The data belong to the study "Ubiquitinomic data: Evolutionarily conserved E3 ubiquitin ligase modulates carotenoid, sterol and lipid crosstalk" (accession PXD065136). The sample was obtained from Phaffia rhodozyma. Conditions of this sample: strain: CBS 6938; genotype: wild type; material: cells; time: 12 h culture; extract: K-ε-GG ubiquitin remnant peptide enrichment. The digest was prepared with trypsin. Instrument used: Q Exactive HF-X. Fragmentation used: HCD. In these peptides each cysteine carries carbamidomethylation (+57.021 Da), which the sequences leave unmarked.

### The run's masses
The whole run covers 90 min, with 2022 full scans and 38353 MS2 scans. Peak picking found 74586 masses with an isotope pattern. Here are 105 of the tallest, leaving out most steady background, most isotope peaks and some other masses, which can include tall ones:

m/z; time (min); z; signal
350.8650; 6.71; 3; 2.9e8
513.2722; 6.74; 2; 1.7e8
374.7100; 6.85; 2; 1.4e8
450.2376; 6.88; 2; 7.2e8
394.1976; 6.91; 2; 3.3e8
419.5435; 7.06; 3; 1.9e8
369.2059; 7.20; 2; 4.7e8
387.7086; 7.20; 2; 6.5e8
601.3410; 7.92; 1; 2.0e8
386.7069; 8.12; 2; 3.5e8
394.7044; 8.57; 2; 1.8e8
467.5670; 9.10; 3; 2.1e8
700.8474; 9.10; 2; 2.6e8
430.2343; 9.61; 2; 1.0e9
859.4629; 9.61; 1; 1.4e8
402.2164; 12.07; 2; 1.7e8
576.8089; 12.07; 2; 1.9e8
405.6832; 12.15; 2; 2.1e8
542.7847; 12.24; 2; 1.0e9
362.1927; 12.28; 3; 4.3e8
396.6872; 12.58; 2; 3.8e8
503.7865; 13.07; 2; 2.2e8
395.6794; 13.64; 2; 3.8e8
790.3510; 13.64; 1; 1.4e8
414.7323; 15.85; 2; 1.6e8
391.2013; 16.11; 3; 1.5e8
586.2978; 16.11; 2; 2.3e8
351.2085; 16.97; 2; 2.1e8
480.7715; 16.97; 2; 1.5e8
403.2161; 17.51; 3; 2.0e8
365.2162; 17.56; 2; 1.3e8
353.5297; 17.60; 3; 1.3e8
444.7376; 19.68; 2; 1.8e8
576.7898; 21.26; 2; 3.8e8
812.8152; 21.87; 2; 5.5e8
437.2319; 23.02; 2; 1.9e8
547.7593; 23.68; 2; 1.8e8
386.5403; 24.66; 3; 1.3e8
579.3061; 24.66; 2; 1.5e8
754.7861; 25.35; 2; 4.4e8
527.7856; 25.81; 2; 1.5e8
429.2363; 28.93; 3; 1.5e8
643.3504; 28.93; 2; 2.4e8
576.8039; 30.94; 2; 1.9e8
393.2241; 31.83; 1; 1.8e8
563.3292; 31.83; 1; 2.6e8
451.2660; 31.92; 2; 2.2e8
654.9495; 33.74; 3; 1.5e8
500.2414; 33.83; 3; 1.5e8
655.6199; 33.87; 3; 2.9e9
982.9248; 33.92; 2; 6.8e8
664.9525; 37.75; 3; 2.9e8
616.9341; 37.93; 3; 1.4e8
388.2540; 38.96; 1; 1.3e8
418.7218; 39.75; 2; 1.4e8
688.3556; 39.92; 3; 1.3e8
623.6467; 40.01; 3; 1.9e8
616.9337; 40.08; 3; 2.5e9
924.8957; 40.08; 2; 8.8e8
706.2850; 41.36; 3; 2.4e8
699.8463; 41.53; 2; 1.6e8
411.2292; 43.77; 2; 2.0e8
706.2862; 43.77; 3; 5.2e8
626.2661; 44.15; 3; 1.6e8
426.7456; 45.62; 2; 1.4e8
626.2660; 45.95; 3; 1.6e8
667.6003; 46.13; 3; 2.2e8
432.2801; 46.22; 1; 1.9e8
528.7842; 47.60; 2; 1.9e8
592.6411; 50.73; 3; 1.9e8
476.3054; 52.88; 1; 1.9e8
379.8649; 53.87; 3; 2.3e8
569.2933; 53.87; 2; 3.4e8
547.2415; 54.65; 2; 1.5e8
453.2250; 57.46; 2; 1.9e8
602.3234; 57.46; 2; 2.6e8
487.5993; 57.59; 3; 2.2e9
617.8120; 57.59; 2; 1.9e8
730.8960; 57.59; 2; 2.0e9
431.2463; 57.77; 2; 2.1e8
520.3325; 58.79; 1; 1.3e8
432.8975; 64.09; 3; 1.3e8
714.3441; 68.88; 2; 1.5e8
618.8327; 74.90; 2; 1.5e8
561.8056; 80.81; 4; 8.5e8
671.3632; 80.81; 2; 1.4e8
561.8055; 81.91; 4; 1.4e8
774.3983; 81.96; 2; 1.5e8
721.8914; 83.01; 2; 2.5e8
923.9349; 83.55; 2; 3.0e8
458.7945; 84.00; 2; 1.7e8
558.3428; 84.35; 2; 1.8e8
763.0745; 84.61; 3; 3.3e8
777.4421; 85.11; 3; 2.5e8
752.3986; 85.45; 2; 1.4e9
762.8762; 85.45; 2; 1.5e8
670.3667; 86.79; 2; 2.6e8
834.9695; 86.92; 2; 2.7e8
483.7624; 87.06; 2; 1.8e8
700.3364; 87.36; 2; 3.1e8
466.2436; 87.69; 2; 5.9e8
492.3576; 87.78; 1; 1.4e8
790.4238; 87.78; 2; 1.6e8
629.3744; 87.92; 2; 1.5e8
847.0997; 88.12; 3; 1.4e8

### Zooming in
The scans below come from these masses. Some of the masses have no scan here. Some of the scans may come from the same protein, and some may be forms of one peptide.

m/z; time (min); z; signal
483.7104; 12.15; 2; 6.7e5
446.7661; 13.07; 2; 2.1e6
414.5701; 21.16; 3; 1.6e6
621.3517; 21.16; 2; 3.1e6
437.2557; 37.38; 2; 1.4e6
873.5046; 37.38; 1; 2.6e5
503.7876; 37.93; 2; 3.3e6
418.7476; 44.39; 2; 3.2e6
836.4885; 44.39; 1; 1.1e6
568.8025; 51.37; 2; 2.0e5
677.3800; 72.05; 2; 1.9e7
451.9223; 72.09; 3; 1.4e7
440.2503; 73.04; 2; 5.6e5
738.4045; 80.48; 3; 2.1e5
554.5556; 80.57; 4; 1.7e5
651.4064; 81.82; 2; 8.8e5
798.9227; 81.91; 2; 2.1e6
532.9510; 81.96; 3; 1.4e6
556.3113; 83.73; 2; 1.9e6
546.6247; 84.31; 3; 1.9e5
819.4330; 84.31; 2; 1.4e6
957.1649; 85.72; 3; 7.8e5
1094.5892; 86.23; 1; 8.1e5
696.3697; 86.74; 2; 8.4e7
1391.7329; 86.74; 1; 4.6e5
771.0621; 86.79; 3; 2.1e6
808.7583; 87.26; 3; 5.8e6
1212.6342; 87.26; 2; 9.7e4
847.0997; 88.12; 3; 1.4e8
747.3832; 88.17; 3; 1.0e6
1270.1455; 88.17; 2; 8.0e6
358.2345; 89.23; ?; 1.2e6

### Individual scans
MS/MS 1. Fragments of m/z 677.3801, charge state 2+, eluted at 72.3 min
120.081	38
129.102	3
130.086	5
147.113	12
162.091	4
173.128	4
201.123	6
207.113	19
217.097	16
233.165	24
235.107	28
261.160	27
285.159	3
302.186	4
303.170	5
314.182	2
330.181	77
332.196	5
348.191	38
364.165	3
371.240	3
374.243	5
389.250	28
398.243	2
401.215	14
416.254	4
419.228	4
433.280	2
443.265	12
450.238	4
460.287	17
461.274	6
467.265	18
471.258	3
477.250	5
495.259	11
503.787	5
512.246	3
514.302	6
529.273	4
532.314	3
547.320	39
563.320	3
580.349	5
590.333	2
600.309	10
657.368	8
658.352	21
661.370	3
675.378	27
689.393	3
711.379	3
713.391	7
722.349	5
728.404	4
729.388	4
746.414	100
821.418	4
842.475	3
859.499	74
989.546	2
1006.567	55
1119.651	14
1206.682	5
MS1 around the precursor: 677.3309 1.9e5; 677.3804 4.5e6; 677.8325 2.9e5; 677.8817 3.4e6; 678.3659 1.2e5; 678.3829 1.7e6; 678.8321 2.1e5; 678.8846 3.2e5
Putative IDs:
1. FSLFLAQSAK(gg)K (prob. 99%)
From: Small ribosomal subunit protein uS5 (rps2, Q9C1U8, Phaffia rhodozyma)
Fragment assignments:
147.113 y1+ +K
389.250 y2+ +K(gg)
460.287 y3+ +A
547.320 y4+ +S
675.378 y5+ +Q
746.414 y6+ +A
859.499 y7+ +L
1006.567 y8+ +F
503.787 y8++
1119.651 y9+ +L
1206.682 y10+ +S
235.107 b2+ +FS
348.191 b3+ +L
495.259 b4+ +F
129.102 y1-H2O+
130.086 y1-NH3+
371.240 y2-H2O+
443.265 y3-NH3+
657.368 y5-H2O+
658.352 y5-NH3+
728.404 y6-H2O+
729.388 y6-NH3+
842.475 y7-NH3+
989.546 y8-NH3+
217.097 b2-H2O+
330.181 b3-H2O+
477.250 b4-H2O+
590.333 b5-H2O+
661.370 b6-H2O+
207.113 a2+
467.265 a4+
173.128 internal SL-CO
201.123 internal SL
233.165 internal LF-CO
261.160 internal LF
314.182 internal AK(gg)
332.196 internal FLA
374.243 internal LFL
401.215 internal SAK(gg)
461.274 internal SLFL
529.273 internal QSAK(gg)
120.081 imm(F)

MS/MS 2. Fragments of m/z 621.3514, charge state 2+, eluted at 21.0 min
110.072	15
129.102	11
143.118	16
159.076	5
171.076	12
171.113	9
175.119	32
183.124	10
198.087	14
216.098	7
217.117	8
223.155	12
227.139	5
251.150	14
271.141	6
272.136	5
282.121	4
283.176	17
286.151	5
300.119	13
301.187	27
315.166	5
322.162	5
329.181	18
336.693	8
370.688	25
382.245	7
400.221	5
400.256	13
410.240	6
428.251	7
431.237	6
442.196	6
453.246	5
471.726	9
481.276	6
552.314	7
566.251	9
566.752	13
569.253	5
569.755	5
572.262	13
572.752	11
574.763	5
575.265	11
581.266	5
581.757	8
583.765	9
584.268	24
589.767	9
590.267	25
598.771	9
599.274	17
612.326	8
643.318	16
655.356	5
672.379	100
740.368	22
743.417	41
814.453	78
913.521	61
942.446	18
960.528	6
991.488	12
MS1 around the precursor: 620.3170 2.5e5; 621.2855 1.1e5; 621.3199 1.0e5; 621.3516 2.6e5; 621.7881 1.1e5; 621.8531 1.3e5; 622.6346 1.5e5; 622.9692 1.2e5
Putative IDs:
1. GTGIVAAPASK(gg)R (prob. 99%)
From: Small ribosomal subunit protein uS5 (rps2, Q9C1U8, Phaffia rhodozyma)
Fragment assignments:
175.119 y1+ +R
672.379 y5+
743.417 y6+ +A
814.453 y7+ +A
913.521 y8+ +V
159.076 b2+ +GT
216.098 b3+ +G
329.181 b4+ +I
428.251 b5+ +V
655.356 y5-NH3+
198.087 b3-H2O+
410.240 b5-H2O+
481.276 b6-H2O+
552.314 b7-H2O+
301.187 a4+
400.256 a5+
143.118 internal GI-CO
171.113 internal GI

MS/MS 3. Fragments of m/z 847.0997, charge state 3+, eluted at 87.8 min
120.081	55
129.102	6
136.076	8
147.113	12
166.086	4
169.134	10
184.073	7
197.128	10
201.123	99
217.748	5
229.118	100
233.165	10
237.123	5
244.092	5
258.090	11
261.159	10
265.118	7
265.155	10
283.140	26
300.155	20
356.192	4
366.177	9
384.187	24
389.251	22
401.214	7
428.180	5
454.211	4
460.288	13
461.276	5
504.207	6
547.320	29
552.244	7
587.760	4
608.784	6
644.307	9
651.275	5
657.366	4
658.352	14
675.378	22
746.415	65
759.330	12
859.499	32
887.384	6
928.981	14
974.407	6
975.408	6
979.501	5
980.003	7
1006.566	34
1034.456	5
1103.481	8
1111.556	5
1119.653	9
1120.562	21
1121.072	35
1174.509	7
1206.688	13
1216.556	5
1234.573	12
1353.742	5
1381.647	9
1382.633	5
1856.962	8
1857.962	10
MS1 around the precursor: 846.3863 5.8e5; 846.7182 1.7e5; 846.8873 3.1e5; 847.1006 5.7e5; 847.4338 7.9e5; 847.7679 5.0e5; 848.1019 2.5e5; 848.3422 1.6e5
Relative to scan 1, this peptide measures about 1185.53 Da heavier. Recurring here: scan 1's y3+, y4+, y5+, y6+, y7+, y8+, y9+ and y10+.
Putative IDs:
1. DIAPGQTPYDQFSLFLAQSAK(gg)K (prob. 99%)
From: Small ribosomal subunit protein uS5 (rps2, Q9C1U8, Phaffia rhodozyma)
Fragment assignments:
147.113 y1+ +K
389.251 y2+ +K(gg)
460.288 y3+ +A
547.320 y4+ +S
675.378 y5+ +Q
746.415 y6+ +A
859.499 y7+ +L
1006.566 y8+ +F
1119.653 y9+ +L
1206.688 y10+ +S
1353.742 y11+ +F
1856.962 y15+
928.981 y15++
979.501 y16++ +T
1120.562 y19++ +PGQ
229.118 b2+ +DI
300.155 b3+ +A
129.102 y1-H2O+
265.155 y4-H2O++
657.366 y5-H2O+
658.352 y5-NH3+
1111.556 y19-H2O++
201.123 a2+
233.165 internal LF-CO
244.092 internal DQ
261.159 internal LF
283.140 internal PGQ
384.187 internal PGQT
401.214 internal SAK(gg)
461.276 internal SLFL
504.207 internal PYDQ
644.307 internal PGQTPY
651.275 internal PYDQF
120.081 imm(F)
136.076 imm(Y)
980.003 y16++ isotope
1121.072 y19++ isotope
1857.962 y15+ isotope

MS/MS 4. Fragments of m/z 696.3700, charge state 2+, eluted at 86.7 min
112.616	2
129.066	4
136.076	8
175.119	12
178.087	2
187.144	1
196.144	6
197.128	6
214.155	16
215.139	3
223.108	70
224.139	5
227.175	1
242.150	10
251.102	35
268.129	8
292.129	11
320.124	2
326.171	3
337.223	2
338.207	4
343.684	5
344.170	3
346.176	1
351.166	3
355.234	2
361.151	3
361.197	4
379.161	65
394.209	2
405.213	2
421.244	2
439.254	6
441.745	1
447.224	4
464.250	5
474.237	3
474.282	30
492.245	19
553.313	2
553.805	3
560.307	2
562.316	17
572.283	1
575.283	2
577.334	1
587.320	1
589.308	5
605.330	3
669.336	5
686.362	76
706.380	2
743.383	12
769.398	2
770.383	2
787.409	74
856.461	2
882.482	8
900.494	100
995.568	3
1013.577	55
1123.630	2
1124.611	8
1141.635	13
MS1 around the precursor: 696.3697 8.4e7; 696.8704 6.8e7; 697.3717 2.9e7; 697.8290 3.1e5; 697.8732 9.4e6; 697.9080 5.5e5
Putative IDs:
1. SYQILTPDLWR (prob. 99%)
From: Small ribosomal subunit protein uS5 (rps2, Q9C1U8, Phaffia rhodozyma)
Fragment assignments:
175.119 y1+ +R
361.197 y2+ +W
474.282 y3+ +L
589.308 y4+ +D
686.362 y5+ +P
343.684 y5++
787.409 y6+ +T
394.209 y6++
900.494 y7+ +L
1013.577 y8+ +I
1141.635 y9+ +Q
251.102 b2+ +SY
379.161 b3+ +Q
492.245 b4+ +I
605.330 b5+ +L
706.380 b6+ +T
344.170 y2-NH3+
572.283 y4-NH3+
669.336 y5-NH3+
769.398 y6-H2O+
770.383 y6-NH3+
882.482 y7-H2O+
441.745 y7-H2O++
995.568 y8-H2O+
1123.630 y9-H2O+
1124.611 y9-NH3+
562.316 y9-H2O++
361.151 b3-H2O+
474.237 b4-H2O+
587.320 b5-H2O+
223.108 a2+
351.166 a3+
464.250 a4+
577.334 a5+
187.144 internal LT-CO
197.128 internal LT-H2O
214.155 internal QI-CO
215.139 internal LT
227.175 internal IL
242.150 internal QI
292.129 internal YQ
326.171 internal PDL
355.234 internal QIL
405.213 internal YQI
136.076 imm(Y)

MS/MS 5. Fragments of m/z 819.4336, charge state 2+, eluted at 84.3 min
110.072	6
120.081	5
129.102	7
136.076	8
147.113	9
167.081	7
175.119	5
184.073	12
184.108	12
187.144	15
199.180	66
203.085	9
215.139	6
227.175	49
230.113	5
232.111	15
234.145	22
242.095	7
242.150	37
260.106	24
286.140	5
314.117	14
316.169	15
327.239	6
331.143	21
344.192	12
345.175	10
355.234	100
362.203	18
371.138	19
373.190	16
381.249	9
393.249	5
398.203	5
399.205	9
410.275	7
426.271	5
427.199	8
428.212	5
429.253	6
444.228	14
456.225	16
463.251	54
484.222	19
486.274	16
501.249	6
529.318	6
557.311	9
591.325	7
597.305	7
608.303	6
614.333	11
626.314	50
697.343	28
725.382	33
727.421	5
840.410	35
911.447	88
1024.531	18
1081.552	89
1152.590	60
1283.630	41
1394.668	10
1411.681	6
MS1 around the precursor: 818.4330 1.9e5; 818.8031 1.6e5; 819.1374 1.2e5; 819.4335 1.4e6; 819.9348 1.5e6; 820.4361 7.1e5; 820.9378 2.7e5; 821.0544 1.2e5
Putative IDs:
1. LLQMAGIADVYTQSK (prob. 99%)
From: Small ribosomal subunit protein uS5 (rps2, Q9C1U8, Phaffia rhodozyma)
Fragment assignments:
147.113 y1+ +K
234.145 y2+ +S
362.203 y3+ +Q
463.251 y4+ +T
626.314 y5+ +Y
725.382 y6+ +V
840.410 y7+ +D
911.447 y8+ +A
456.225 y8++
1024.531 y9+ +I
1081.552 y10+ +G
1152.590 y11+ +A
1283.630 y12+ +M
1411.681 y13+ +Q
227.175 b2+ +LL
355.234 b3+ +Q
486.274 b4+ +M
557.311 b5+ +A
614.333 b6+ +G
727.421 b7+ +I
129.102 y1-H2O+
344.192 y3-H2O+
345.175 y3-NH3+
608.303 y5-H2O+
1394.668 y13-NH3+
697.343 y13-H2O++
597.305 b6-NH3+
199.180 a2+
327.239 a3+
529.318 a5+
203.085 internal MA
230.113 internal TQ
232.111 internal QM-CO
242.150 internal LQ
260.106 internal QM
286.140 internal ADV
331.143 internal QMA
373.190 internal LQM
444.228 internal LQMA
136.076 imm(Y)

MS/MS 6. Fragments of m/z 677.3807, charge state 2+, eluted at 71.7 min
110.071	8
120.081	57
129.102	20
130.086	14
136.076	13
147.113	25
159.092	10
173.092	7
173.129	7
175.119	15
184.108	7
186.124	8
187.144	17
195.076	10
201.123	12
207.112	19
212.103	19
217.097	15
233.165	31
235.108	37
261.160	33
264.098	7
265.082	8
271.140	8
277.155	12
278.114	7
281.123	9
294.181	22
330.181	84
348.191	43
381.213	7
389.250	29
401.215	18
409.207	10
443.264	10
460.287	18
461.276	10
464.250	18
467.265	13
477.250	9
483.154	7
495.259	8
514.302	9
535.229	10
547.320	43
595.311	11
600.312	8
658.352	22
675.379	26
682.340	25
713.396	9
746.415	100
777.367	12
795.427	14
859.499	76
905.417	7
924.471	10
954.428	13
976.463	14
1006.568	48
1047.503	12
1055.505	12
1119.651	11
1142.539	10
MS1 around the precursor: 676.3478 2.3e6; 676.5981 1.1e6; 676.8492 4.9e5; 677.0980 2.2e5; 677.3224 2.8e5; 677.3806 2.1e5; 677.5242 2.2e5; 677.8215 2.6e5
The same precursor as scan 1. Shared peaks include that scan's y2+, y3+, y4+, y5+, y6+, y7+, y8+ and y9+.
Putative IDs:
1. FSLFLAQSAK(gg)K (prob. 99%)
From: Small ribosomal subunit protein uS5 (rps2, Q9C1U8, Phaffia rhodozyma)
Fragment assignments:
147.113 y1+ +K
389.250 y2+ +K(gg)
460.287 y3+ +A
547.320 y4+ +S
675.379 y5+ +Q
746.415 y6+ +A
859.499 y7+ +L
1006.568 y8+ +F
1119.651 y9+ +L
235.108 b2+ +FS
348.191 b3+ +L
495.259 b4+ +F
129.102 y1-H2O+
130.086 y1-NH3+
443.264 y3-NH3+
658.352 y5-NH3+
217.097 b2-H2O+
330.181 b3-H2O+
477.250 b4-H2O+
207.112 a2+
467.265 a4+
173.129 internal SL-CO
201.123 internal SL
233.165 internal LF-CO
261.160 internal LF
401.215 internal SAK(gg)
461.276 internal SLFL
120.081 imm(F)

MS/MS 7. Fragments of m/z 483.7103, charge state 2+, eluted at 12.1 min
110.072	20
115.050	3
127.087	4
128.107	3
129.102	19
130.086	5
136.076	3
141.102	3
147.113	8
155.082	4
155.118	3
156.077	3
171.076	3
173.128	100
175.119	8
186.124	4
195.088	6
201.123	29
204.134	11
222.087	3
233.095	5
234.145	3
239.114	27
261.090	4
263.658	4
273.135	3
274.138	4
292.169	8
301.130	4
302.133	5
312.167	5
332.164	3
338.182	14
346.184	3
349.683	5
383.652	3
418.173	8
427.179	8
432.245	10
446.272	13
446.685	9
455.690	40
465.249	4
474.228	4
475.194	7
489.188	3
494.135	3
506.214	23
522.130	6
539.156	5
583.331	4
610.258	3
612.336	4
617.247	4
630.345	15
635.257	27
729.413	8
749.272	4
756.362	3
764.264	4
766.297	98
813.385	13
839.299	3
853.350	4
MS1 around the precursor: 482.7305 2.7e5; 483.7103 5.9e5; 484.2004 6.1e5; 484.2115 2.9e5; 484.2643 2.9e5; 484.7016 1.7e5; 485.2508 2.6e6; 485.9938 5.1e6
Putative IDs:
1. TVMECNGR (prob. 99%)
From: chitin deacetylase (A0A0F7SFQ4, Phaffia rhodozyma)
Fragment assignments:
175.119 y1+ +R
346.184 y3+ +NG
506.214 y4+ +C
635.257 y5+ +E
766.297 y6+ +M
383.652 y6++
201.123 b2+ +TV
332.164 b3+ +M
489.188 y4-NH3+
617.247 y5-H2O+
749.272 y6-NH3+
173.128 a2+
475.194 precursor-NH3++
233.095 internal ME-CO
261.090 internal ME
Probable co-eluting peptide: THVPTPTSK (2+), giving y1+ 147.113, y2+ 234.145, b2+ 239.114, b3+ 338.182, y4+ 432.245, y6+ 630.345, y7+ 729.413

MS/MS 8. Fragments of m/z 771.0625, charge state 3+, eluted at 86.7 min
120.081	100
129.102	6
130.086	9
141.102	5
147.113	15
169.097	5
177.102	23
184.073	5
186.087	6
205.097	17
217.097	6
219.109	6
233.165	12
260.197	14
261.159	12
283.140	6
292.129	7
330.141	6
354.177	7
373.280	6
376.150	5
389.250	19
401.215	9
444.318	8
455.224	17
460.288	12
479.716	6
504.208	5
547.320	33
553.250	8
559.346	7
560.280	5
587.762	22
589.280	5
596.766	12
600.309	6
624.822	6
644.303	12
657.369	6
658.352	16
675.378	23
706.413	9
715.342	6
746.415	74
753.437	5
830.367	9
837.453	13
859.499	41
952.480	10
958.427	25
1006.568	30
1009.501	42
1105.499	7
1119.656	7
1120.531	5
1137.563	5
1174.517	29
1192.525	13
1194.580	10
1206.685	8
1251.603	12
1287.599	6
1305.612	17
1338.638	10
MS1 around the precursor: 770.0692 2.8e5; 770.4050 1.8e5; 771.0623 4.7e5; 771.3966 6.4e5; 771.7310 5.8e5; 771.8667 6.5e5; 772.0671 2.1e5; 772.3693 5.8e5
Relative to scan 3, this peptide measures about 228.11 Da lighter. Shared peaks include scan 3's y3+, y4+, y5+, y6+, y7+, y8+, y9+ and y10+.
Putative IDs:
1. APGQTPYDQFSLFLAQSAK(gg)K (prob. 98%)
From: Small ribosomal subunit protein uS5 (rps2, Q9C1U8, Phaffia rhodozyma)
Fragment assignments:
147.113 y1+ +K
389.250 y2+ +K(gg)
460.288 y3+ +A
547.320 y4+ +S
675.378 y5+ +Q
746.415 y6+ +A
859.499 y7+ +L
1006.568 y8+ +F
1119.656 y9+ +L
1206.685 y10+ +S
169.097 b2+ +AP
354.177 b4+ +GQ
455.224 b5+ +T
715.342 b7+ +PY
830.367 b8+ +D
958.427 b9+ +Q
1105.499 b10+ +F
1192.525 b11+ +S
1305.612 b12+ +L
129.102 y1-H2O+
130.086 y1-NH3+
657.369 y5-H2O+
658.352 y5-NH3+
1174.517 b11-H2O+
1287.599 b12-H2O+
141.102 a2+
186.087 internal GQ
233.165 internal LF-CO
261.159 internal LF
283.140 internal PGQ
376.150 internal PYD
401.215 internal SAK(gg)
504.208 internal PYDQ
644.303 internal PGQTPY
120.081 imm(F)

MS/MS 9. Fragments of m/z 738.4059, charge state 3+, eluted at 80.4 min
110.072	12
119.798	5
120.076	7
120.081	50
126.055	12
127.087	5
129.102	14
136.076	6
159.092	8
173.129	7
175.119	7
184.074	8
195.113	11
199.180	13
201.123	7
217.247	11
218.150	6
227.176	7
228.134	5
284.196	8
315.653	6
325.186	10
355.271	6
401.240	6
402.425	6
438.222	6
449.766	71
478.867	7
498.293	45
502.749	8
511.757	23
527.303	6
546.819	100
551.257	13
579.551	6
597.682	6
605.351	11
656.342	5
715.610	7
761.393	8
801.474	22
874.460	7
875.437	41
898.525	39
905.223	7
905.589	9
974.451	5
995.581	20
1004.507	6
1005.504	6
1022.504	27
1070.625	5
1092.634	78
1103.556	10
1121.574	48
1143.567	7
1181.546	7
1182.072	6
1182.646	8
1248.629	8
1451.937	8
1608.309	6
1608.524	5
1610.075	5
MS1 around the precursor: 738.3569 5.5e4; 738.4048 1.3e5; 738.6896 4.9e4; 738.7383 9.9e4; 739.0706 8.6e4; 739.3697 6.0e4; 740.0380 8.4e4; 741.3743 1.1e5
Putative IDs:
1. HTQPSPLNFVPPPPVPVHPR (prob. 99%)
From: mRNA 3'-end-processing protein (A0A0F7SEY0, Phaffia rhodozyma)
Fragment assignments:
175.119 y1+ +R
605.351 y5+
801.474 y7+ +PV
401.240 y7++
898.525 y8+ +P
449.766 y8++
995.581 y9+ +P
498.293 y9++
1092.634 y10+ +P
546.819 y10++
551.257 b5+
761.393 b7+ +PL
875.437 b8+ +N
438.222 b8++
1022.504 b9+ +F
511.757 b9++
1121.574 b10+ +V
315.653 b6-H2O++
502.749 b9-H2O++
1103.556 b10-H2O+
195.113 internal PP
228.134 internal LN
325.186 internal PLN
656.342 internal PSPLNF
110.072 imm(H)
120.081 imm(F)

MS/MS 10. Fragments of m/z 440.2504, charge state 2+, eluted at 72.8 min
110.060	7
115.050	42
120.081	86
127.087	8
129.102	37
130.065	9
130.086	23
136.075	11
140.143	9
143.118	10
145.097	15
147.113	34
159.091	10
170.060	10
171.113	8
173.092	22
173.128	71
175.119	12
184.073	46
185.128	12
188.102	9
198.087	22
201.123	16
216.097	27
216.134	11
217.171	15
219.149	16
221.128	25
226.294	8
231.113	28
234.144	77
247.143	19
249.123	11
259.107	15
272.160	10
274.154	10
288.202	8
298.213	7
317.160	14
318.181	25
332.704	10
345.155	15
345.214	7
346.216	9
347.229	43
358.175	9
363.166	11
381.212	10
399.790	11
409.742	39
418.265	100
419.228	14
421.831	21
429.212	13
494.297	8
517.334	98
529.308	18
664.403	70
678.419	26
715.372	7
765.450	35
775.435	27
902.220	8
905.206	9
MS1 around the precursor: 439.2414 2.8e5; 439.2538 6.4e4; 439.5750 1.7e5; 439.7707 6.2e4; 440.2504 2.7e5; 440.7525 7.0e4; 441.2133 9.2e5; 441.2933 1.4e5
Putative IDs:
1. (carb)-ATFVALSK (prob. 85%)
2. other (prob. 15%)
From: Small ribosomal subunit protein uS5 (rps2, Q9C1U8, Phaffia rhodozyma)
Fragment assignments:
147.113 y1+ +K
234.144 y2+ +S
347.229 y3+ +L
418.265 y4+ +A
517.334 y5+ +V
664.403 y6+ +F
332.704 y6++
765.450 y7+ +T
115.050 b1+ +(carb)-A
216.097 b2+ +T
363.166 b3+ +F
129.102 y1-H2O+
130.086 y1-NH3+
216.134 y2-H2O+
201.123 y4-NH3++
198.087 b2-H2O+
345.155 b3-H2O+
715.372 b7-H2O+
188.102 a2+
143.118 internal VA-CO
171.113 internal VA
185.128 internal AL
219.149 internal FV-CO
221.128 internal TF-CO
231.113 internal TF-H2O
247.143 internal FV
249.123 internal TF
272.160 internal ALS
318.181 internal FVA
419.228 internal TFVA
120.081 imm(F)

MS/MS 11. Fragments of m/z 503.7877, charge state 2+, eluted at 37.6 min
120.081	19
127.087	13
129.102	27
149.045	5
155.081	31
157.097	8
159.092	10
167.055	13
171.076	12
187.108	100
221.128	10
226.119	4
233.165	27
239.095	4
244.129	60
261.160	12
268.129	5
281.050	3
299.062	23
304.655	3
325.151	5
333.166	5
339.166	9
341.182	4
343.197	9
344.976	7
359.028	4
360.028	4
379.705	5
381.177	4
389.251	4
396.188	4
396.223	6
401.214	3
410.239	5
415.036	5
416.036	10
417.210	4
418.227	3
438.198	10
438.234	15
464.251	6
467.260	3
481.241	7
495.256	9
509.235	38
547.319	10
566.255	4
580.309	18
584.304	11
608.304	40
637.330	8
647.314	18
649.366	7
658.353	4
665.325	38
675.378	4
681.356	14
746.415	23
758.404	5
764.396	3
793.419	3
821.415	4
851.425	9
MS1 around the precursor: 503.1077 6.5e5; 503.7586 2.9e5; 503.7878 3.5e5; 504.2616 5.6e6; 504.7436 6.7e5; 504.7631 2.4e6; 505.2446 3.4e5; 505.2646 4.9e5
Compared with scan 1, the neutral mass is about 347.18 Da lighter. Shared peaks include that scan's y2+, y4+, y5+ and y6+.
Putative IDs:
1. FLAQSAK(gg)K (prob. 75%)
2. other (prob. 25%)
From: Small ribosomal subunit protein uS5 (rps2, Q9C1U8, Phaffia rhodozyma), if the peptide is right
Fragment assignments:
389.251 y2+ +K(gg)K
547.319 y4+ +SA
675.378 y5+ +Q
746.415 y6+ +A
261.160 b2+ +FL
129.102 y1-H2O+
658.353 y5-NH3+
233.165 a2+
120.081 imm(F)

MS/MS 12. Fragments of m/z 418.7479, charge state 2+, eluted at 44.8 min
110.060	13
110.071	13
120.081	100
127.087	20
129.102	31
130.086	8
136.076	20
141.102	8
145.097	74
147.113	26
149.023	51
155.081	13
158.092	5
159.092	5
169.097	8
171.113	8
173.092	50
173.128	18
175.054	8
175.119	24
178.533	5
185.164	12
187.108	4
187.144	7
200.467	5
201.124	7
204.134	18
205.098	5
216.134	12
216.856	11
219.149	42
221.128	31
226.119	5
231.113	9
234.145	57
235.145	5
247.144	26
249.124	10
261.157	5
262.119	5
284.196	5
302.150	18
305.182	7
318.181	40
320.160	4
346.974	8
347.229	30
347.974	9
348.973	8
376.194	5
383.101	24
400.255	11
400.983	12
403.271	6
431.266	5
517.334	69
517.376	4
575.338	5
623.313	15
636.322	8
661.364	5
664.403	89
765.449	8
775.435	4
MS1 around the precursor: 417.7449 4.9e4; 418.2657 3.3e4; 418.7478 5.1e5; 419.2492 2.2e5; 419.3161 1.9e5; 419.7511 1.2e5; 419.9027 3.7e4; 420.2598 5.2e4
Against scan 10, the neutral mass is about 43.00 Da lighter. The peaks in common include scan 10's y1+, y2+, y3+, y5+, y6+ and y7+. Shifted by that mass: scan 10's b2+ to 173.092, b3+ to 320.160.
Putative IDs:
1. ATFVALSK (prob. 99%)
From: Small ribosomal subunit protein uS5 (rps2, Q9C1U8, Phaffia rhodozyma)
Fragment assignments:
147.113 y1+ +K
234.145 y2+ +S
347.229 y3+ +L
517.334 y5+ +VA
664.403 y6+ +F
765.449 y7+ +T
173.092 b2+ +AT
320.160 b3+ +F
129.102 y1-H2O+
130.086 y1-NH3+
216.134 y2-H2O+
400.255 y4-H2O+
201.124 y4-NH3++
155.081 b2-H2O+
302.150 b3-H2O+
145.097 a2+
171.113 internal VA
219.149 internal FV-CO
221.128 internal TF-CO
231.113 internal TF-H2O
247.144 internal FV
249.124 internal TF
284.196 internal VAL
318.181 internal FVA
431.266 internal FVAL
120.081 imm(F)

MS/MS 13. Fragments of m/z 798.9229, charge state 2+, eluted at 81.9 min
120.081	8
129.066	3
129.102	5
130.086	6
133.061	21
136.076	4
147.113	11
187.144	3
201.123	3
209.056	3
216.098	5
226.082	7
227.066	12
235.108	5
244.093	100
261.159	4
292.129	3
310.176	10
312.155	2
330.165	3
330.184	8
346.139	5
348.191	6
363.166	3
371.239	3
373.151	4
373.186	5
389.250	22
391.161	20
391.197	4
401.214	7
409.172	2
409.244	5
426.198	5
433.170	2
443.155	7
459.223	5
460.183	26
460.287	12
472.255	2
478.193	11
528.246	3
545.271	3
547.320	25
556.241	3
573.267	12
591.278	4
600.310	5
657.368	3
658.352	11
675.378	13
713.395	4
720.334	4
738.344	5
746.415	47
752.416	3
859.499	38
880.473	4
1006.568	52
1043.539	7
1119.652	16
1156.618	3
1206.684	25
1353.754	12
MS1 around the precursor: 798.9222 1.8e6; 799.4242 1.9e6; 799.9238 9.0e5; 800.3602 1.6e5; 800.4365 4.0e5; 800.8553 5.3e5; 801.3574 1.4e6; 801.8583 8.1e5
Against scan 6, this peptide measures about 243.08 Da heavier. Shared peaks include that scan's y2+, y3+, y4+, y5+, y6+, y7+, y8+ and y9+. Shifted by that mass: that scan's b2+ to 478.193 (b4+ here), b3+ to 591.278 (b5+ here), b4+ to 738.344 (b6+ here).
Putative IDs:
1. DQFSLFLAQSAK(gg)K (prob. 99%)
From: Small ribosomal subunit protein uS5 (rps2, Q9C1U8, Phaffia rhodozyma)
Fragment assignments:
147.113 y1+ +K
389.250 y2+ +K(gg)
460.287 y3+ +A
547.320 y4+ +S
675.378 y5+ +Q
746.415 y6+ +A
859.499 y7+ +L
1006.568 y8+ +F
1119.652 y9+ +L
1206.684 y10+ +S
1353.754 y11+ +F
244.093 b2+ +DQ
391.161 b3+ +F
478.193 b4+ +S
591.278 b5+ +L
738.344 b6+ +F
129.102 y1-H2O+
130.086 y1-NH3+
371.239 y2-H2O+
657.368 y5-H2O+
658.352 y5-NH3+
226.082 b2-H2O+
227.066 b2-NH3+
373.151 b3-H2O+
460.183 b4-H2O+
573.267 b5-H2O+
720.334 b6-H2O+
216.098 a2+
363.166 a3+
201.123 internal SL
235.108 internal FS
261.159 internal LF
330.184 internal FSL-H2O
348.191 internal FSL
401.214 internal SAK(gg)
120.081 imm(F)

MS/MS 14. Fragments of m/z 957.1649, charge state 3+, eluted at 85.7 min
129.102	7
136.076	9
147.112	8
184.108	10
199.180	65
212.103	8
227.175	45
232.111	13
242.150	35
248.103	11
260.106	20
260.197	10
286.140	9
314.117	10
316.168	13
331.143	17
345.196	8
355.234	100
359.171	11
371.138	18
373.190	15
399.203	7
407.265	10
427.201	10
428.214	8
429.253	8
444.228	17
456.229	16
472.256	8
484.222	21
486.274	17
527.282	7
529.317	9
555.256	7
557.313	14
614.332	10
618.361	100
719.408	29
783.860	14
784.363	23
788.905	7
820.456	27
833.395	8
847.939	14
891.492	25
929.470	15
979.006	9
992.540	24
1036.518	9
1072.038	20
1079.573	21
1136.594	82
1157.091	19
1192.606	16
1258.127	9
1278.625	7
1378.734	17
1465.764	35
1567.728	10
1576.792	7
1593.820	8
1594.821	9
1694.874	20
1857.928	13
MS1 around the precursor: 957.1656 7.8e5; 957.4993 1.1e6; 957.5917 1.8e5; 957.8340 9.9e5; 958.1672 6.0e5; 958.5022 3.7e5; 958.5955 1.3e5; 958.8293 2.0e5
Relative to scan 5, the neutral mass is about 1231.62 Da heavier. Shared peaks include that scan's b2+, b3+, b4+, b5+, b6+ and y1+. Shifted by that mass, divided by the ion's charge: scan 5's y2+ to 1465.764 (y13+ here), y3+ to 1593.820 (y14+ here), y4+ to 1694.874 (y15+ here), y5+ to 1857.928 (y16+ here), y8++ to 1072.038 (y19++ here).
Putative IDs:
1. LLQMAGIADVYTQSK(gg)GSTATTPNFLK (prob. 99%)
From: Small ribosomal subunit protein uS5 (rps2, Q9C1U8, Phaffia rhodozyma)
Fragment assignments:
147.112 y1+ +K
260.197 y2+ +L
407.265 y3+ +F
618.361 y5+ +PN
719.408 y6+ +T
820.456 y7+ +T
891.492 y8+ +A
992.540 y9+ +T
1079.573 y10+ +S
1136.594 y11+ +G
1378.734 y12+ +K(gg)
1465.764 y13+ +S
1593.820 y14+ +Q
1694.874 y15+ +T
847.939 y15++
1857.928 y16+ +Y
929.470 y16++
979.006 y17++ +V
1036.518 y18++ +D
1072.038 y19++ +A
1157.091 y21++ +GI
1192.606 y22++ +A
1258.127 y23++ +M
227.175 b2+ +LL
355.234 b3+ +Q
486.274 b4+ +M
557.313 b5+ +A
614.332 b6+ +G
129.102 y1-H2O+
1576.792 y14-NH3+
788.905 y14-NH3++
199.180 a2+
529.317 a5+
184.108 internal PN-CO
212.103 internal PN
232.111 internal QM-CO
242.150 internal LQ
260.106 internal QM
286.140 internal ADV
331.143 internal QMA
359.171 internal PNF
373.190 internal LQM
444.228 internal LQMA
472.256 internal PNFL
136.076 imm(Y)
1594.821 y14+ isotope

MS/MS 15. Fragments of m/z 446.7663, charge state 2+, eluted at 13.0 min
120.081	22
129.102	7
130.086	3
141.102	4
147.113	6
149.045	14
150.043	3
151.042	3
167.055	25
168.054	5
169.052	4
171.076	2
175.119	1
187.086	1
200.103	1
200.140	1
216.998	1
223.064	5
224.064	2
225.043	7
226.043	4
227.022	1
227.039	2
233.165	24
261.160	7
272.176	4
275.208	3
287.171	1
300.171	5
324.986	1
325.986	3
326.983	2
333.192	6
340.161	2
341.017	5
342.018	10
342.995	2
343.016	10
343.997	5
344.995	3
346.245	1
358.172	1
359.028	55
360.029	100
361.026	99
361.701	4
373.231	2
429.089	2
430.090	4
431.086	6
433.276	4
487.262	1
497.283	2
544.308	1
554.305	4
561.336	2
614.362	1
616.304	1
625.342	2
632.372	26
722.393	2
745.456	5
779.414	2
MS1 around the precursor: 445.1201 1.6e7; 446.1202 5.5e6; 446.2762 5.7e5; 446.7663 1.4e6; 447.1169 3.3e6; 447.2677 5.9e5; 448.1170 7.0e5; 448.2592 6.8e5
Putative IDs:
1. FLAQSAKK (prob. 98%)
From: Small ribosomal subunit protein uS5 (rps2, Q9C1U8, Phaffia rhodozyma)
Fragment assignments:
147.113 y1+ +K
275.208 y2+ +K
346.245 y3+ +A
433.276 y4+ +S
561.336 y5+ +Q
632.372 y6+ +A
745.456 y7+ +L
373.231 y7++
261.160 b2+ +FL
129.102 y1-H2O+
130.086 y1-NH3+
544.308 y5-NH3+
614.362 y6-H2O+
233.165 a2+
120.081 imm(F)

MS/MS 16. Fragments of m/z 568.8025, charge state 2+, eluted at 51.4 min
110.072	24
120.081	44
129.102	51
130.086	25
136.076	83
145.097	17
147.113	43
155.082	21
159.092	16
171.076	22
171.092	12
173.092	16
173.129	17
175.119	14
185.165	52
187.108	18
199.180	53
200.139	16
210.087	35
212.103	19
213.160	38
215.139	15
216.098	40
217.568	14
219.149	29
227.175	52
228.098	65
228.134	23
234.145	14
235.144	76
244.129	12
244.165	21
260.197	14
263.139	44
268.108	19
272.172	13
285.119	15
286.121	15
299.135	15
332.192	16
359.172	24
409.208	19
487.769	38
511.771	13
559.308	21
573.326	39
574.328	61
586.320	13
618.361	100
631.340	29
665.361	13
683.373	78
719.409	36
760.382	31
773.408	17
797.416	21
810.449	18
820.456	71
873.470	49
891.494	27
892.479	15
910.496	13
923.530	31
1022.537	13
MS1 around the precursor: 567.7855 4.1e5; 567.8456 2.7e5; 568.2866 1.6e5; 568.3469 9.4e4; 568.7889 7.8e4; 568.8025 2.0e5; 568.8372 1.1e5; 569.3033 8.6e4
Against scan 14, the neutral mass is about 1732.88 Da lighter. The peaks in common include scan 14's y1+, y2+, y5+, y6+, y7+ and y8+.
Putative IDs:
1. GSTATTPNFLK (prob. 99%)
From: Small ribosomal subunit protein uS5 (rps2, Q9C1U8, Phaffia rhodozyma)
Fragment assignments:
147.113 y1+ +K
260.197 y2+ +L
618.361 y5+ +PNF
719.409 y6+ +T
820.456 y7+ +T
891.494 y8+ +A
129.102 y1-H2O+
130.086 y1-NH3+
487.769 y9-H2O++
228.098 b3-H2O+
299.135 b4-H2O+
359.172 internal PNF
120.081 imm(F)

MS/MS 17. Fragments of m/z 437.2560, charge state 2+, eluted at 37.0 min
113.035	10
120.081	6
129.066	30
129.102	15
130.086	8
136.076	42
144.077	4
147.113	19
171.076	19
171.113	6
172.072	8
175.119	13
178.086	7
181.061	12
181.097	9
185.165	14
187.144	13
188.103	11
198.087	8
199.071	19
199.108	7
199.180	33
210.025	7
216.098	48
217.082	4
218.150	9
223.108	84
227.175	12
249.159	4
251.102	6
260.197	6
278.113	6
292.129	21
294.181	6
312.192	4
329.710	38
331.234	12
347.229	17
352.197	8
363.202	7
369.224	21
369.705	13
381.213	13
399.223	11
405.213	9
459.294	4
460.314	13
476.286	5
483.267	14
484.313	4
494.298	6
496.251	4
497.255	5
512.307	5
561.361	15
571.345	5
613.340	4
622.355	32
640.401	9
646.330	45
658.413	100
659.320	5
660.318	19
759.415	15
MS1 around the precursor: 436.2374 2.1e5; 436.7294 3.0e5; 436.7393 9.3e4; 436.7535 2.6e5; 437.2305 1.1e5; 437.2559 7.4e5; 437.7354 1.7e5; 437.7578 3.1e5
Putative IDs:
1. TNPTLSLK (prob. 99%)
From: chitin deacetylase (A0A0F7SFQ4, Phaffia rhodozyma)
Fragment assignments:
147.113 y1+ +K
260.197 y2+ +L
347.229 y3+ +S
460.314 y4+ +L
561.361 y5+ +T
658.413 y6+ +P
329.710 y6++
216.098 b2+ +TN
129.102 y1-H2O+
130.086 y1-NH3+
640.401 y6-H2O+
198.087 b2-H2O+
199.071 b2-NH3+
188.103 a2+
294.181 internal PTL-H2O
312.192 internal PTL
399.223 internal PTLS
512.307 internal PTLSL

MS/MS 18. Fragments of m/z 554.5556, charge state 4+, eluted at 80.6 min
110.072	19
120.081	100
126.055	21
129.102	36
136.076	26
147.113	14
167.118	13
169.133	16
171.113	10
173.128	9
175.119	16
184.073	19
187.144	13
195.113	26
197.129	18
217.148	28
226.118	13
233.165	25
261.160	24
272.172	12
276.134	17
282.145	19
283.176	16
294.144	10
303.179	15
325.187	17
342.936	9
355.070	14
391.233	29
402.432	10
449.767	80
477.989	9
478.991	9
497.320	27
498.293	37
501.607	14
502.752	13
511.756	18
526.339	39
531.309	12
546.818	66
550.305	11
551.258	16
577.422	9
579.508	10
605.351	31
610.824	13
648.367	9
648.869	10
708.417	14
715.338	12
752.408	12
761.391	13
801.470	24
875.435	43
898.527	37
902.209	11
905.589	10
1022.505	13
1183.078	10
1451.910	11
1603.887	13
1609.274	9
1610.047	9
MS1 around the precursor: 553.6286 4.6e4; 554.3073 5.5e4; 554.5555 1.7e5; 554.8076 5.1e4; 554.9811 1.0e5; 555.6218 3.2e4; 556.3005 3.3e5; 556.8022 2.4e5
Putative IDs:
1. HTQPSPLNFVPPPPVPVHPR at M+2 (prob. 99%)
From: mRNA 3'-end-processing protein (A0A0F7SEY0, Phaffia rhodozyma)
Fragment assignments:
175.119 y1+ +R
272.172 y2+ +P
605.351 y5+ +PVH
303.179 y5++
801.470 y7+ +PV
898.527 y8+ +P
449.767 y8++
498.293 y9++ +P
546.818 y10++ +P
551.258 b5+
276.134 b5++
761.391 b7+ +PL
875.435 b8+ +N
1022.505 b9+ +F
511.756 b9++
502.752 b9-H2O++
167.118 internal PP-CO
169.133 internal VP-CO
195.113 internal PP
197.129 internal VP
226.118 internal QP
282.145 internal PSP
325.187 internal PLN
391.233 internal VPPP
110.072 imm(H)
120.081 imm(F)

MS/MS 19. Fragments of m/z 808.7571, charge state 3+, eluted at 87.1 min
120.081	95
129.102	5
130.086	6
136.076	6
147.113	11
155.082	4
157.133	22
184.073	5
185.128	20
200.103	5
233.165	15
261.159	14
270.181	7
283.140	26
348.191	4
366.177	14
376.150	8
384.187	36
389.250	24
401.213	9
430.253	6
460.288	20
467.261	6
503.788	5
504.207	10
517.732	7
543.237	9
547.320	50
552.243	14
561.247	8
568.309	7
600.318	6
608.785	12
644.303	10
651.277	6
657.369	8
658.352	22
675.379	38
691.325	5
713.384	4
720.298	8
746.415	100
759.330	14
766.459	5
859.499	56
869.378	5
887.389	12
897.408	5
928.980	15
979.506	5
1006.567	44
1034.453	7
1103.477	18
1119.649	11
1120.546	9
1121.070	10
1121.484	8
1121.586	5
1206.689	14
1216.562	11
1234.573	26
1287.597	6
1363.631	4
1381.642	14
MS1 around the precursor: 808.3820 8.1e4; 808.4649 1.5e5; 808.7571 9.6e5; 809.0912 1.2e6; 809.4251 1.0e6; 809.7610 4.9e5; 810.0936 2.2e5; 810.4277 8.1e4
Against scan 8, the neutral mass is about 113.08 Da heavier. Shared peaks include scan 8's y3+, y4+, y5+, y6+, y7+, y8+, y9+ and y10+. Shifted by that mass: that scan's b4+ to 467.261 (b5+ here), b5+ to 568.309 (b6+ here).
Putative IDs:
1. IAPGQTPYDQFSLFLAQSAK(gg)K (prob. 99%)
From: Small ribosomal subunit protein uS5 (rps2, Q9C1U8, Phaffia rhodozyma)
Fragment assignments:
147.113 y1+ +K
389.250 y2+ +K(gg)
460.288 y3+ +A
547.320 y4+ +S
675.379 y5+ +Q
746.415 y6+ +A
859.499 y7+ +L
430.253 y7++
1006.567 y8+ +F
503.788 y8++
1119.649 y9+ +L
1206.689 y10+ +S
928.980 y15++
979.506 y16++ +T
185.128 b2+ +IA
467.261 b5+ +PGQ
568.309 b6+ +T
129.102 y1-H2O+
130.086 y1-NH3+
657.369 y5-H2O+
658.352 y5-NH3+
1287.597 b12-H2O+
157.133 a2+
155.082 internal PG
200.103 internal AQ
233.165 internal LF-CO
261.159 internal LF
283.140 internal PGQ
348.191 internal FSL
376.150 internal PYD
384.187 internal PGQT
401.213 internal SAK(gg)
504.207 internal PYDQ
644.303 internal PGQTPY
651.277 internal PYDQF
120.081 imm(F)
136.076 imm(Y)

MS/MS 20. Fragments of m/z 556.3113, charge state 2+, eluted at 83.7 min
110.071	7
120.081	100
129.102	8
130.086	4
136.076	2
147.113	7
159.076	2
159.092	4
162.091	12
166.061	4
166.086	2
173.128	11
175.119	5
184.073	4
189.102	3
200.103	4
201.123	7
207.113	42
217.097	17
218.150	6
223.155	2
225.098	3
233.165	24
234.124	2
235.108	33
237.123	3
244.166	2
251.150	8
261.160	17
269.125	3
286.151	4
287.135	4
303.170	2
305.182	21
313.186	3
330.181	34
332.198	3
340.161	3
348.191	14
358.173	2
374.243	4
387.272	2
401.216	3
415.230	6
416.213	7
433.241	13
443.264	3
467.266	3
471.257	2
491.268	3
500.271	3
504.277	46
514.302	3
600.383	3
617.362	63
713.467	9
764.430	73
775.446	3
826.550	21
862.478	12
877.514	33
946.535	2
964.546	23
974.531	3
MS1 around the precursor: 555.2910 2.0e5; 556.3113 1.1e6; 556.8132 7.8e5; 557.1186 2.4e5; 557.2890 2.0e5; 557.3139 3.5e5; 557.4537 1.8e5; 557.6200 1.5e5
Against scan 1, the neutral mass is about 242.14 Da lighter. Recurring here: that scan's b2+, b3+ and y1+. Moved by the same mass: that scan's y3+ to 218.150 (y2+ here), y4+ to 305.182 (y3+ here), y5+ to 433.241 (y4+ here), y6+ to 504.277 (y5+ here), y7+ to 617.362 (y6+ here).
Putative IDs:
1. FSLFLAQSAK (prob. 99%)
From: Small ribosomal subunit protein uS5 (rps2, Q9C1U8, Phaffia rhodozyma)
Fragment assignments:
147.113 y1+ +K
218.150 y2+ +A
305.182 y3+ +S
433.241 y4+ +Q
504.277 y5+ +A
617.362 y6+ +L
764.430 y7+ +F
877.514 y8+ +L
964.546 y9+ +S
235.108 b2+ +FS
348.191 b3+ +L
129.102 y1-H2O+
130.086 y1-NH3+
201.123 y2-NH3+
415.230 y4-H2O+
416.213 y4-NH3+
946.535 y9-H2O+
217.097 b2-H2O+
330.181 b3-H2O+
207.113 a2+
159.076 internal SA
200.103 internal AQ
233.165 internal LF-CO
261.160 internal LF
269.125 internal AQS-H2O
287.135 internal AQS
313.186 internal LAQ
332.198 internal FLA
358.173 internal AQSA
374.243 internal LFL
120.081 imm(F)

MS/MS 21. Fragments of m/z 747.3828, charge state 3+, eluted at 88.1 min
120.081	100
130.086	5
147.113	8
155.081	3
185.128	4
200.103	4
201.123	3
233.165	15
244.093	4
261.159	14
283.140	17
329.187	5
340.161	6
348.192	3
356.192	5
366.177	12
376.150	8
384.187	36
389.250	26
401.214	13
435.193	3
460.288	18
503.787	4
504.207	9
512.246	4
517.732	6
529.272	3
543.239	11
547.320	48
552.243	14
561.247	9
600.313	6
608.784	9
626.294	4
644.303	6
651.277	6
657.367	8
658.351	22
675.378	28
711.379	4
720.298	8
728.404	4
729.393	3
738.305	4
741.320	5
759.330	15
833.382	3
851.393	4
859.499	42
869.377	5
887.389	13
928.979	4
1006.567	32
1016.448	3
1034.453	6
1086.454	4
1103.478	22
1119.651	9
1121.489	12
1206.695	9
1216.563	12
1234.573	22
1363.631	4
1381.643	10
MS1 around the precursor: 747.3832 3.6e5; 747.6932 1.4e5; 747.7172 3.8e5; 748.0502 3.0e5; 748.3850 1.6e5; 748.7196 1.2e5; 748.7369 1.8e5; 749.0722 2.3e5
Compared with scan 8, this peptide measures about 71.04 Da lighter. Shared peaks include scan 8's y1+, y2+, y3+, y4+, y5+, y7+, y8+ and y9+. Moved by the same mass: that scan's b4+ to 283.140 (b3+ here), b5+ to 384.187 (b4+ here), b7+ to 644.303 (b6+ here), b8+ to 759.330 (b7+ here), b9+ to 887.389 (b8+ here).
Putative IDs:
1. PGQTPYDQFSLFLAQSAK(gg)K (prob. 99%)
From: Small ribosomal subunit protein uS5 (rps2, Q9C1U8, Phaffia rhodozyma)
Fragment assignments:
147.113 y1+ +K
389.250 y2+ +K(gg)
460.288 y3+ +A
547.320 y4+ +S
675.378 y5+ +Q
859.499 y7+ +LA
1006.567 y8+ +F
503.787 y8++
1119.651 y9+ +L
928.979 y15++
155.081 b2+ +PG
283.140 b3+ +Q
384.187 b4+ +T
644.303 b6+ +PY
759.330 b7+ +D
887.389 b8+ +Q
1034.453 b9+ +F
1121.489 b10+ +S
1234.573 b11+ +L
1381.643 b12+ +F
130.086 y1-NH3+
657.367 y5-H2O+
658.351 y5-NH3+
329.187 y5-H2O++
728.404 y6-H2O+
729.393 y6-NH3+
366.177 b4-H2O+
626.294 b6-H2O+
741.320 b7-H2O+
869.377 b8-H2O+
1016.448 b9-H2O+
1103.478 b10-H2O+
1216.563 b11-H2O+
1363.631 b12-H2O+
356.192 a4+
185.128 internal LA
200.103 internal AQ
201.123 internal SL
233.165 internal LF-CO
244.093 internal DQ
261.159 internal LF
348.192 internal FSL
376.150 internal PYD
401.214 internal SAK(gg)
504.207 internal PYDQ
529.272 internal QSAK(gg)
651.277 internal PYDQF
738.305 internal PYDQFS
120.081 imm(F)

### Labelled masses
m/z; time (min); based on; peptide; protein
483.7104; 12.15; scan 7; TVMECNGR; chitin deacetylase (A0A0F7SFQ4)
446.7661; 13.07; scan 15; FLAQSAKK; rps2
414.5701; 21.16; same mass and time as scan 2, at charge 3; GTGIVAAPASK(gg)R; rps2
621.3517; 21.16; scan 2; GTGIVAAPASK(gg)R; rps2
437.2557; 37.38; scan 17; TNPTLSLK; chitin deacetylase (A0A0F7SFQ4)
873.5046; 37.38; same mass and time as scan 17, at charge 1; TNPTLSLK; chitin deacetylase (A0A0F7SFQ4)
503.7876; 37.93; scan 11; FLAQSAK(gg)K (uncertain); rps2, if the peptide is right
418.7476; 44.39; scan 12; ATFVALSK; rps2
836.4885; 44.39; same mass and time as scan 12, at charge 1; ATFVALSK; rps2
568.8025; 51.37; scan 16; GSTATTPNFLK; rps2
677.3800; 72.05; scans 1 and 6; FSLFLAQSAK(gg)K; rps2
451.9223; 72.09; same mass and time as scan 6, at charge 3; FSLFLAQSAK(gg)K; rps2
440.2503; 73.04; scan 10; (carb)-ATFVALSK; rps2
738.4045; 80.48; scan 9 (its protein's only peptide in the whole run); HTQPSPLNFVPPPPVPVHPR; mRNA 3'-end-processing protein (A0A0F7SEY0) (rests on one peptide)
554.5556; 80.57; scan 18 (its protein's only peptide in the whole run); HTQPSPLNFVPPPPVPVHPR at M+2; mRNA 3'-end-processing protein (A0A0F7SEY0) (rests on one peptide)
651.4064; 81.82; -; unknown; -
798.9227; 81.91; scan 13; DQFSLFLAQSAK(gg)K; rps2
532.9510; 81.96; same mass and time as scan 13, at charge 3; DQFSLFLAQSAK(gg)K; rps2
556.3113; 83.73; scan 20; FSLFLAQSAK; rps2
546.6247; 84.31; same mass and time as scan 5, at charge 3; LLQMAGIADVYTQSK; rps2
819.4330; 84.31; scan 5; LLQMAGIADVYTQSK; rps2
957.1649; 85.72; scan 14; LLQMAGIADVYTQSK(gg)GSTATTPNFLK; rps2
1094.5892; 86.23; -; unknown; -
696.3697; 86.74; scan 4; SYQILTPDLWR; rps2
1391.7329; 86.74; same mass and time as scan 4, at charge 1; SYQILTPDLWR; rps2
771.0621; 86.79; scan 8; APGQTPYDQFSLFLAQSAK(gg)K; rps2
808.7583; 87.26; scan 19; IAPGQTPYDQFSLFLAQSAK(gg)K; rps2
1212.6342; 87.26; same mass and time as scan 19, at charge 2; IAPGQTPYDQFSLFLAQSAK(gg)K; rps2
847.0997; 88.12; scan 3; DIAPGQTPYDQFSLFLAQSAK(gg)K; rps2
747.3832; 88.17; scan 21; PGQTPYDQFSLFLAQSAK(gg)K; rps2
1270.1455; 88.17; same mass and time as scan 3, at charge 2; DIAPGQTPYDQFSLFLAQSAK(gg)K; rps2
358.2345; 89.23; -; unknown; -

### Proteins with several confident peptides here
- Scans 1, 2, 3, 4, 5, 6, 8, 10, 12, 13, 14, 15, 16, 19, 20 and 21: 14 peptides of Small ribosomal subunit protein uS5 (rps2, Q9C1U8, Phaffia rhodozyma). These scans cover residues 182-260 of its 262 residues. Scan 11 may belong here too.
- Scans 7 and 17: 2 peptides of chitin deacetylase (A0A0F7SFQ4, Phaffia rhodozyma). These scans cover residues 145-160 of its 248 residues.